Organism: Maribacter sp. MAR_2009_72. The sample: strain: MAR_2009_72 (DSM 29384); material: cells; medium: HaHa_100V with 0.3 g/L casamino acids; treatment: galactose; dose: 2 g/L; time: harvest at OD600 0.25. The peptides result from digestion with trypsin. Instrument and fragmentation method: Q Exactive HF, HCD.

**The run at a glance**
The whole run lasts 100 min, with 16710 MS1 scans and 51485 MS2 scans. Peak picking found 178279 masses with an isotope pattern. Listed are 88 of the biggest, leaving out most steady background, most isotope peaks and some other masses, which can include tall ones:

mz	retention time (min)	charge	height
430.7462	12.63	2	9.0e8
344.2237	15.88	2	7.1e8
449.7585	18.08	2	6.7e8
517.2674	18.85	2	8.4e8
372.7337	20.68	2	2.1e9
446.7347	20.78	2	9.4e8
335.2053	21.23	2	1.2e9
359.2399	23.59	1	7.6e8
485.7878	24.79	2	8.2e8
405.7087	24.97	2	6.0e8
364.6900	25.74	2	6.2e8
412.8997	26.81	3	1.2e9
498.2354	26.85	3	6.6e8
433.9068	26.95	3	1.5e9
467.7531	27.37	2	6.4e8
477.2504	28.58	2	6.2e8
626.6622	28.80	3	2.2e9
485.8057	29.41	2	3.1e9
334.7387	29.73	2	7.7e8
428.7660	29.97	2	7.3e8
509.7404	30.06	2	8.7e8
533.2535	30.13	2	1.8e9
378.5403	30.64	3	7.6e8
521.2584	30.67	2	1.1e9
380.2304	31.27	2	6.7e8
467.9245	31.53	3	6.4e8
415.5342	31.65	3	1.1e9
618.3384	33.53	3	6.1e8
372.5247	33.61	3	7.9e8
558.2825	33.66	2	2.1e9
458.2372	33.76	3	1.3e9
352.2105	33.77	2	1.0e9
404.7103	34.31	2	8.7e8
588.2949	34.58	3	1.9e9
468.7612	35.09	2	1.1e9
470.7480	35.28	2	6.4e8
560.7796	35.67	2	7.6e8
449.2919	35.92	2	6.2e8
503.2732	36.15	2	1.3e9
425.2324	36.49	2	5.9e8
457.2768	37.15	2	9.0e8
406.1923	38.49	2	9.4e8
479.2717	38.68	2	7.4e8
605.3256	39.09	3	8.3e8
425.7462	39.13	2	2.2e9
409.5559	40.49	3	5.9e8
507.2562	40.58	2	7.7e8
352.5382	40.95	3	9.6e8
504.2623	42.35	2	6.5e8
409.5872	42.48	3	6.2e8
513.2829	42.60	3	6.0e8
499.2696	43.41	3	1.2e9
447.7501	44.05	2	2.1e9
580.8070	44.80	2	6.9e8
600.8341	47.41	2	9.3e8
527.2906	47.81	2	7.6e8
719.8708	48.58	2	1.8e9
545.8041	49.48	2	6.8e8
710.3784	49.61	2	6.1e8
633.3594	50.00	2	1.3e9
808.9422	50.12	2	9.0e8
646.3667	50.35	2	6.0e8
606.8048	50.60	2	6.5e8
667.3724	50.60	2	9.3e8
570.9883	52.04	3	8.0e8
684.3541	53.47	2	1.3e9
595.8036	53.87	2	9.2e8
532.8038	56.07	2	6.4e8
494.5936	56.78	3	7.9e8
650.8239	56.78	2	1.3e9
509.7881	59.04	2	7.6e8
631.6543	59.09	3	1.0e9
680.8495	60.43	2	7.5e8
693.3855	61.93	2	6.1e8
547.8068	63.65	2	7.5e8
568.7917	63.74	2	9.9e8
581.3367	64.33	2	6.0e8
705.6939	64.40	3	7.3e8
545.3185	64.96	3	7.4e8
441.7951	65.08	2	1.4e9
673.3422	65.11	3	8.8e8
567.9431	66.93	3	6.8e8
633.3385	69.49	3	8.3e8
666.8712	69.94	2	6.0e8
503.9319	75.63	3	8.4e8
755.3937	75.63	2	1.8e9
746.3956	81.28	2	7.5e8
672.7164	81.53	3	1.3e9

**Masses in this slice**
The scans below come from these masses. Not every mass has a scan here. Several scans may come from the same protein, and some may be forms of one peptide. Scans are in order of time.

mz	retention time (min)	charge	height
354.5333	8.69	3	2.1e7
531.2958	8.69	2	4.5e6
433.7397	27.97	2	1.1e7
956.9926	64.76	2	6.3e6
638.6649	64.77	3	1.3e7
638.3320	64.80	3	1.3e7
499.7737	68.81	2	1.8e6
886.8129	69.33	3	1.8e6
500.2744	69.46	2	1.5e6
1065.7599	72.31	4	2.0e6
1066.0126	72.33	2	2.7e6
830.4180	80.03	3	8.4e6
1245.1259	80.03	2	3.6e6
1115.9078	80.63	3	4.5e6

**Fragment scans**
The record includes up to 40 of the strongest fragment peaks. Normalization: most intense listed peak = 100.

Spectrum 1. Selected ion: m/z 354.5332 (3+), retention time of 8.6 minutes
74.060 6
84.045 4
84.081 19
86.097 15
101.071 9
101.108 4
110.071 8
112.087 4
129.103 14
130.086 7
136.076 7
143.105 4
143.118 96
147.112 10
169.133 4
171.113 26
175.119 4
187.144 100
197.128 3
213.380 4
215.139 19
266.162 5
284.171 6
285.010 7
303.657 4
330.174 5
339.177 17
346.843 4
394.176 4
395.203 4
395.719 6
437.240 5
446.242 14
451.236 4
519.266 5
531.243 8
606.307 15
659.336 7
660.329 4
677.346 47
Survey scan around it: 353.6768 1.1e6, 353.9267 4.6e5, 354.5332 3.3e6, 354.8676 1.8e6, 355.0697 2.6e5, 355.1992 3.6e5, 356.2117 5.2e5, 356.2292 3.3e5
Interpreted peaks:
m/z 147.112: y(1)+ +K
m/z 74.060: y(1)++
m/z 284.171: y(2)+ +H
m/z 606.307: y(5)+ +GHQ
m/z 303.657: y(5)++
m/z 677.346: y(6)+ +A
m/z 339.177: y(6)++
m/z 395.719: y(7)++ +I
m/z 446.242: y(8)++ +T
m/z 171.113: b(2)+ +AV
m/z 129.103: y(1)-H2O+
m/z 130.086: y(1)-NH3+
m/z 266.162: y(2)-H2O+
m/z 395.203: y(3)-NH3+
m/z 437.240: y(8)-H2O++
m/z 143.118: a(2)+
m/z 187.144: internal TI-CO
m/z 197.128: internal TI-H2O
m/z 215.139: internal TI
m/z 84.045: Q-NH3 immonium
m/z 84.081: K-NH3 immonium
m/z 86.097: L/I immonium
m/z 101.071: Q immonium
m/z 101.108: K immonium
m/z 110.071: H immonium
Best hit: AVTIAGHQHK
Certainty: 99%
Could also be: -

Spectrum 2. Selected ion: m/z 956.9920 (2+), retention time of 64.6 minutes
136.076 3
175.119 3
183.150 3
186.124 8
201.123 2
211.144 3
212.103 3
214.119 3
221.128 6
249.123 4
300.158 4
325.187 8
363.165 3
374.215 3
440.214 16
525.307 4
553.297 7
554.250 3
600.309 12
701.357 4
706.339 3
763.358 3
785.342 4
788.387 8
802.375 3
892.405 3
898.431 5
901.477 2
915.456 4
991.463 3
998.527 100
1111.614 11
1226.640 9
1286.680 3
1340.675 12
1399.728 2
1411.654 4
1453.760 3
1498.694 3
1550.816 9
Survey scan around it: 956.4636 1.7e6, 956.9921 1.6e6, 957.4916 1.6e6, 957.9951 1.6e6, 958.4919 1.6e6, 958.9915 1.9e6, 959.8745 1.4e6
Interpreted peaks:
m/z 175.119: y(1)+ +R
m/z 374.215: y(3)+ +QA
m/z 600.309: y(5)+ +PE
m/z 701.357: y(6)+ +T
m/z 788.387: y(7)+ +S
m/z 901.477: y(8)+ +I
m/z 998.527: y(9)+ +P
m/z 1111.614: y(10)+ +I
m/z 1226.640: y(11)+ +D
m/z 1340.675: y(12)+ +N
m/z 1453.760: y(13)+ +L
m/z 1550.816: y(14)+ +P
m/z 249.123: b(2)+ +TF
m/z 363.165: b(3)+ +N
m/z 802.375: b(7)+
m/z 915.456: b(8)+ +I
m/z 785.342: b(7)-NH3+
m/z 898.431: b(8)-NH3+
m/z 221.128: a(2)+
m/z 183.150: internal PL-CO
m/z 201.123: internal IS
m/z 211.144: internal PL
m/z 212.103: internal NP
m/z 325.187: internal NPL
m/z 440.214: internal PLND
m/z 553.297: internal PLNDI
Best hit: TFNPLNDIPISTPEQAR
Certainty: 99%
Could also be: -

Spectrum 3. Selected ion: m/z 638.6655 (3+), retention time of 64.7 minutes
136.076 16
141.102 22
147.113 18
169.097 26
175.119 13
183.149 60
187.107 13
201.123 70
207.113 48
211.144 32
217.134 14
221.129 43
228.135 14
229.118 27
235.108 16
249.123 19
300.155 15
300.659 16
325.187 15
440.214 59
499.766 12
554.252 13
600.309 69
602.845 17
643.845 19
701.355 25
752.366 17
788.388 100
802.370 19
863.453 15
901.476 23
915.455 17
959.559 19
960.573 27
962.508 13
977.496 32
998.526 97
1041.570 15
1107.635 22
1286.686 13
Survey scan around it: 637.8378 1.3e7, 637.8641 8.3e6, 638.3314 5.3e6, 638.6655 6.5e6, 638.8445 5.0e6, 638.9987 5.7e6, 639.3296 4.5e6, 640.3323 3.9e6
Interpreted peaks:
m/z 175.119: y(1)+ +R
m/z 600.309: y(5)+
m/z 300.659: y(5)++
m/z 701.355: y(6)+ +T
m/z 788.388: y(7)+ +S
m/z 901.476: y(8)+ +I
m/z 998.526: y(9)+ +P
m/z 499.766: y(9)++
m/z 249.123: b(2)+ +TF
m/z 802.370: b(7)+
m/z 915.455: b(8)+ +I
m/z 221.129: a(2)+
m/z 325.187: internal NPL
m/z 440.214: internal PLND
Best hit: TFNPLNDIPISTPEQAR isolated at M+1
Certainty: 99%
Could also be: -

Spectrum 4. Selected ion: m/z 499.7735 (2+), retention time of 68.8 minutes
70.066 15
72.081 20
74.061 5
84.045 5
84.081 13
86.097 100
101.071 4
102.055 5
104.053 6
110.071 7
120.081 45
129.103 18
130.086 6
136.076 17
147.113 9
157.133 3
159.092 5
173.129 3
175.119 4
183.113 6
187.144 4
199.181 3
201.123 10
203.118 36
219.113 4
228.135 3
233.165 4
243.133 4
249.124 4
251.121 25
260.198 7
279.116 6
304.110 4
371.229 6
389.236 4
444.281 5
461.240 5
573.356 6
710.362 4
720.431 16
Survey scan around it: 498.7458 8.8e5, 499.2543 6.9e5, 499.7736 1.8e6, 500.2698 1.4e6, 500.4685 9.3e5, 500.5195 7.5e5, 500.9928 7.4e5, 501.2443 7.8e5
Interpreted peaks:
m/z 147.113: y(1)+ +K
m/z 260.198: y(2)+ +L
m/z 389.236: y(3)+ +E
m/z 573.356: y(5)+ +AI
m/z 720.431: y(6)+ +F
m/z 279.116: b(2)+ +FM
m/z 129.103: y(1)-H2O+
m/z 130.086: y(1)-NH3+
m/z 371.229: y(3)-H2O+
m/z 251.121: a(2)+
m/z 219.113: internal FA
m/z 243.133: internal IE
m/z 461.240: internal FAIE
m/z 84.045: E-H2O immonium
m/z 84.081: K-NH3 immonium
m/z 86.097: L/I immonium
m/z 102.055: E immonium
m/z 104.053: M immonium
m/z 120.081: F immonium
Best hit: FMFAIELK
Certainty: 99%
Could also be: -

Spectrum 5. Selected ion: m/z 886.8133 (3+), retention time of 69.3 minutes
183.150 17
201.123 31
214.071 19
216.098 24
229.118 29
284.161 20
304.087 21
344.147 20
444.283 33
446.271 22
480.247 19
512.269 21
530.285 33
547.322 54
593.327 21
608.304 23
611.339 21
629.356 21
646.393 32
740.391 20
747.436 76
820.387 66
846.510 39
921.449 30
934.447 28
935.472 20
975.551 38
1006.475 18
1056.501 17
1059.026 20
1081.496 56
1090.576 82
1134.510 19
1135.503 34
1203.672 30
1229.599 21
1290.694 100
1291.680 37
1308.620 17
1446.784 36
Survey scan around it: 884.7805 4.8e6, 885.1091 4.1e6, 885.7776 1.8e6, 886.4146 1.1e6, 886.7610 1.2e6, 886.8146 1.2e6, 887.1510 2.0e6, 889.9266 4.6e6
Interpreted peaks:
m/z 446.271: y(4)+
m/z 547.322: y(5)+ +T
m/z 646.393: y(6)+ +V
m/z 747.436: y(7)+ +T
m/z 846.510: y(8)+ +V
m/z 975.551: y(9)+ +E
m/z 1090.576: y(10)+ +D
m/z 1203.672: y(11)+ +L
m/z 1290.694: y(12)+ +S
m/z 1446.784: y(14)+ +GV
m/z 201.123: b(2)+ +VT
m/z 530.285: b(5)+ +TID
m/z 629.356: b(6)+ +V
m/z 593.327: y(11)-H2O++
m/z 284.161: b(3)-H2O+
m/z 512.269: b(5)-H2O+
m/z 611.339: b(6)-H2O+
m/z 216.098: internal SQ
m/z 229.118: internal ID
m/z 344.147: internal DEV
Best hit: VTTIDVPLSASQGVSLDEVTVTTVAR
Certainty: 99%
Could also be: -

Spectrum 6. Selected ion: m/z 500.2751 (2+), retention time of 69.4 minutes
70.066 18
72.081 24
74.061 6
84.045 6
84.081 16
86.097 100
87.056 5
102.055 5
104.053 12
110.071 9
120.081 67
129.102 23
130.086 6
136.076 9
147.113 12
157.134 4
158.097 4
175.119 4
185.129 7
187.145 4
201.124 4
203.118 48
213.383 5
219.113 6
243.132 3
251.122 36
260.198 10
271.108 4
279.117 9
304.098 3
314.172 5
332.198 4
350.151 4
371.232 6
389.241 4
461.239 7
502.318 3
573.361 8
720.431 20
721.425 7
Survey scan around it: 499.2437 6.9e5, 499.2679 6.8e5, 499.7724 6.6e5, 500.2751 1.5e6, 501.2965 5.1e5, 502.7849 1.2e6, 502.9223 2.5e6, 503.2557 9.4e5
Interpreted peaks:
m/z 147.113: y(1)+ +K
m/z 260.198: y(2)+ +L
m/z 389.241: y(3)+ +E
m/z 502.318: y(4)+ +I
m/z 573.361: y(5)+ +A
m/z 720.431: y(6)+ +F
m/z 279.117: b(2)+ +FM
m/z 129.102: y(1)-H2O+
m/z 130.086: y(1)-NH3+
m/z 371.232: y(3)-H2O+
m/z 251.122: a(2)+
m/z 157.134: internal AI-CO
m/z 185.129: internal AI
m/z 219.113: internal FA
m/z 243.132: internal IE
m/z 314.172: internal AIE
m/z 332.198: internal FAI
m/z 461.239: internal FAIE
m/z 84.045: E-H2O immonium
m/z 84.081: K-NH3 immonium
m/z 86.097: L/I immonium
m/z 102.055: E immonium
m/z 104.053: M immonium
m/z 120.081: F immonium
Best hit: FMFAIELK isolated at M+1
Certainty: 99%
Could also be: -

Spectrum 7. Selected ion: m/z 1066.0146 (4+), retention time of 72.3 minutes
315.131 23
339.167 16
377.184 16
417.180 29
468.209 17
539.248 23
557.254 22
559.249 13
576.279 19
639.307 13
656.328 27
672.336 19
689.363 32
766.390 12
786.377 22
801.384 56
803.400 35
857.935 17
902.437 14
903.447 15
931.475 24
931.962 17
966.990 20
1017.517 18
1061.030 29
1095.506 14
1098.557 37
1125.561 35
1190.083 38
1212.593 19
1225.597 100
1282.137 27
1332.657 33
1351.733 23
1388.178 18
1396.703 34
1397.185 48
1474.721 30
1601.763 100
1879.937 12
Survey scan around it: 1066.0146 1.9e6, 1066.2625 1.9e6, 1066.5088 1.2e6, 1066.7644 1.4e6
Interpreted peaks:
m/z 766.390: y(8)+
m/z 903.447: y(9)+ +H
m/z 857.935: y(17)++
m/z 931.475: y(18)++ +F
m/z 966.990: y(19)++ +A
m/z 1017.517: y(20)++ +T
m/z 1061.030: y(21)++ +S
m/z 1125.561: y(22)++ +E
m/z 1190.083: y(23)++ +E
m/z 1225.597: y(24)++ +A
m/z 1282.137: y(25)++ +I
m/z 1332.657: y(26)++ +T
m/z 1396.703: y(27)++ +Q
m/z 1474.721: y(29)++ +GV
m/z 557.254: b(5)+
m/z 656.328: b(6)+ +V
m/z 1388.178: y(27)-NH3++
m/z 339.167: b(3)-H2O+
m/z 468.209: b(4)-H2O+
m/z 539.248: b(5)-H2O+
m/z 639.307: b(6)-NH3+
m/z 801.384: b(7)-H2O+
m/z 315.131: internal NEA
Best hit: ELNEAVYSNYEGVQTIAEESTAFSGVSRPVEHGGLGFGMK isolated at M+1
Certainty: 85%
Could also be: something unlisted [15%]

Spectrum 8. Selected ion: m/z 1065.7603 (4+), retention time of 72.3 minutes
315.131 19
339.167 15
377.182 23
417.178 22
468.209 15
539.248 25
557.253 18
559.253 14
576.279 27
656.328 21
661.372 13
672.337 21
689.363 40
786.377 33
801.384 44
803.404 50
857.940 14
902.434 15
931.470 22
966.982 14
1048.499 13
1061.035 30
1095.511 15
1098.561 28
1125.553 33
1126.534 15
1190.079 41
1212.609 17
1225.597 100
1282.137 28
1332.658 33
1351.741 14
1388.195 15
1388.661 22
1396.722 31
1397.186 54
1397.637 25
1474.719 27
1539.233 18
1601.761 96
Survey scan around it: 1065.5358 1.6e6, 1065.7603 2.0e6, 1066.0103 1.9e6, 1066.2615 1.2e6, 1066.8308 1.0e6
Interpreted peaks:
m/z 857.940: y(17)++
m/z 931.470: y(18)++ +F
m/z 966.982: y(19)++ +A
m/z 1061.035: y(21)++ +ST
m/z 1125.553: y(22)++ +E
m/z 1190.079: y(23)++ +E
m/z 1225.597: y(24)++ +A
m/z 1282.137: y(25)++ +I
m/z 1332.658: y(26)++ +T
m/z 1474.719: y(29)++ +GVQ
m/z 1539.233: y(30)++ +E
m/z 557.253: b(5)+
m/z 656.328: b(6)+ +V
m/z 1388.195: y(27)-NH3++
m/z 339.167: b(3)-H2O+
m/z 468.209: b(4)-H2O+
m/z 539.248: b(5)-H2O+
m/z 801.384: b(7)-H2O+
m/z 315.131: internal NEA
Best hit: ELNEAVYSNYEGVQTIAEESTAFSGVSRPVEHGGLGFGMK
Certainty: 90%
Could also be: -

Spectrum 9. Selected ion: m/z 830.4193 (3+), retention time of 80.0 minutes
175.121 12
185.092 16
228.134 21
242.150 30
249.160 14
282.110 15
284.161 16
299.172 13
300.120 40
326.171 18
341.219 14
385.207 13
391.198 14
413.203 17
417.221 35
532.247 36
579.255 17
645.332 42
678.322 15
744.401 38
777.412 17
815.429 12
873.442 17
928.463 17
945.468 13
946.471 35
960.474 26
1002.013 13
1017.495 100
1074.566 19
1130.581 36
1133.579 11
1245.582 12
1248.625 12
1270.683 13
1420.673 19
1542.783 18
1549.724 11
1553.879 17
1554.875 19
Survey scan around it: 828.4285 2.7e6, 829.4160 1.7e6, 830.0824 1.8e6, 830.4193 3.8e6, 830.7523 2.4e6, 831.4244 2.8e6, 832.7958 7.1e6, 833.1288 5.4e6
Interpreted peaks:
m/z 175.121: y(1)+ +R
m/z 417.221: y(3)+ +QN
m/z 532.247: y(4)+ +D
m/z 645.332: y(5)+ +L
m/z 744.401: y(6)+ +V
m/z 873.442: y(7)+ +E
m/z 960.474: y(8)+ +S
m/z 1017.495: y(9)+ +G
m/z 1130.581: y(10)+ +L
m/z 1542.783: y(14)+
m/z 242.150: b(2)+ +IQ
m/z 815.429: b(7)+
m/z 946.471: b(8)+ +M
m/z 1245.582: b(11)+ +PSD
m/z 928.463: b(8)-H2O+
m/z 185.092: internal PS
m/z 282.110: internal PSD-H2O
m/z 300.120: internal PSD
m/z 326.171: internal PDL
m/z 413.203: internal PSDI
Best hit: IQFTPDLMPSDILGSEVLDQNR isolated at M+1
Certainty: 99%
Could also be: -

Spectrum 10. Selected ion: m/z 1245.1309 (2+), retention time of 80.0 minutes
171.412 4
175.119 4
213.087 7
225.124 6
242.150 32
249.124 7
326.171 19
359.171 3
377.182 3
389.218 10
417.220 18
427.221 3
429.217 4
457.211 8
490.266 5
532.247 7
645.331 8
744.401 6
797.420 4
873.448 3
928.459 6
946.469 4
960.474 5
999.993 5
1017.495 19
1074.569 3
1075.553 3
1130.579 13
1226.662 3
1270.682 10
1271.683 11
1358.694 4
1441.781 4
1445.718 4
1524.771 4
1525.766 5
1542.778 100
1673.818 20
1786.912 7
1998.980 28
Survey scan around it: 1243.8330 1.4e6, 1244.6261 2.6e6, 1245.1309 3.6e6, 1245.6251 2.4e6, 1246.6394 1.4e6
Interpreted peaks:
m/z 175.119: y(1)+ +R
m/z 417.220: y(3)+ +QN
m/z 532.247: y(4)+ +D
m/z 645.331: y(5)+ +L
m/z 744.401: y(6)+ +V
m/z 873.448: y(7)+ +E
m/z 960.474: y(8)+ +S
m/z 1017.495: y(9)+ +G
m/z 1130.579: y(10)+ +L
m/z 1358.694: y(12)+ +DI
m/z 1445.718: y(13)+ +S
m/z 1542.778: y(14)+ +P
m/z 1673.818: y(15)+ +M
m/z 1786.912: y(16)+ +L
m/z 1998.980: y(18)+ +PD
m/z 999.993: y(18)++
m/z 242.150: b(2)+ +IQ
m/z 389.218: b(3)+ +F
m/z 490.266: b(4)+ +T
m/z 946.469: b(8)+
m/z 1524.771: y(14)-H2O+
m/z 225.124: b(2)-NH3+
m/z 797.420: b(7)-H2O+
m/z 928.459: b(8)-H2O+
m/z 213.087: internal PD
m/z 249.124: internal FT
m/z 326.171: internal PDL
m/z 359.171: internal QFT-H2O
m/z 377.182: internal QFT
m/z 427.221: internal TPDL
m/z 429.217: internal LMPS
m/z 457.211: internal PDLM
m/z 1525.766: y(14)-H2O+ iso1
Best hit: IQFTPDLMPSDILGSEVLDQNR isolated at M+1
Certainty: 99%
Could also be: -

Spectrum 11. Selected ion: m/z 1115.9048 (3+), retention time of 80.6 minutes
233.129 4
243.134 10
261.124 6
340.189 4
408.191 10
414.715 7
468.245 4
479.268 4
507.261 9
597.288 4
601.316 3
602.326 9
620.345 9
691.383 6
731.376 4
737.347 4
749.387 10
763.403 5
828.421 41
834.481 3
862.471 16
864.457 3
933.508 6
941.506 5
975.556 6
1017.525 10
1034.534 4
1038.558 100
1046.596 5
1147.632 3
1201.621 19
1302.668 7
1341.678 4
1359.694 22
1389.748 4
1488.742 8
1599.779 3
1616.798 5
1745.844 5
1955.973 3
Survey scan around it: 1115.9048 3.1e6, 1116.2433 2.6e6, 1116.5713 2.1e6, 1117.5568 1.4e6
Interpreted peaks:
m/z 602.326: y(5)+
m/z 731.376: y(6)+ +E
m/z 828.421: y(7)+ +P
m/z 414.715: y(7)++
m/z 941.506: y(8)+ +L
m/z 1038.558: y(9)+ +P
m/z 1201.621: y(10)+ +Y
m/z 601.316: y(10)++
m/z 1302.668: y(11)+ +T
m/z 1359.694: y(12)+ +G
m/z 1488.742: y(13)+ +E
m/z 1616.798: y(14)+ +Q
m/z 1745.844: y(15)+ +E
m/z 1955.973: y(17)+ +PI
m/z 243.134: b(2)+ +LE
m/z 763.403: b(6)+
m/z 862.471: b(7)+ +V
m/z 975.556: b(8)+ +L
m/z 1046.596: b(9)+ +A
m/z 1147.632: b(10)+ +T
m/z 1389.748: b(12)+ +QN
m/z 1341.678: y(12)-H2O+
m/z 1599.779: y(14)-NH3+
m/z 834.481: a(7)+
m/z 233.129: internal PY-CO
m/z 261.124: internal PY
m/z 340.189: internal ELP
m/z 408.191: internal PYF
m/z 468.245: internal PIEQ
m/z 507.261: internal PYFV
m/z 597.288: internal PIEQE
m/z 620.345: internal PYFVL
m/z 691.383: internal PYFVLA
Best hit: LELPYFVLATQNPIEQEGTYPLPEAQLDR isolated at M+1
Certainty: 95%
Could also be: -

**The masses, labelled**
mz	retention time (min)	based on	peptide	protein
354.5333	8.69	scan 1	AVTIAGHQHK	MoxR-like ATPase (A0A1H4PPI1)
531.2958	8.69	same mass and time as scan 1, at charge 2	AVTIAGHQHK	MoxR-like ATPase (A0A1H4PPI1)
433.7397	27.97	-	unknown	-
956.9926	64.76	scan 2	TFNPLNDIPISTPEQAR	-
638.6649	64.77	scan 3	TFNPLNDIPISTPEQAR isolated at M+1	-
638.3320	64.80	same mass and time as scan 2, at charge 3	TFNPLNDIPISTPEQAR	-
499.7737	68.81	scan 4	FMFAIELK	MoxR-like ATPase (A0A1H4PPI1)
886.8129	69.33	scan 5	VTTIDVPLSASQGVSLDEVTVTTVAR	-
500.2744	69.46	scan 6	FMFAIELK isolated at M+1	MoxR-like ATPase (A0A1H4PPI1)
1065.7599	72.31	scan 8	ELNEAVYSNYEGVQTIAEESTAFSGVSRPVEHGGLGFGMK	-
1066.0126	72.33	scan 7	ELNEAVYSNYEGVQTIAEESTAFSGVSRPVEHGGLGFGMK isolated at M+1	-
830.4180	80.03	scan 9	IQFTPDLMPSDILGSEVLDQNR isolated at M+1	MoxR-like ATPase (A0A1H4PPI1)
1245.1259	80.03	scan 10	IQFTPDLMPSDILGSEVLDQNR isolated at M+1	MoxR-like ATPase (A0A1H4PPI1)
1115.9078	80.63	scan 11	LELPYFVLATQNPIEQEGTYPLPEAQLDR isolated at M+1	MoxR-like ATPase (A0A1H4PPI1)

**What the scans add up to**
- Scans 1, 4, 6, 9, 10 and 11: 4 peptides of MoxR-like ATPase (SAMN05192540_2336, A0A1H4PPI1, Maribacter dokdonensis). These scans cover residues 73-94 and 132-178 of its 317 residues.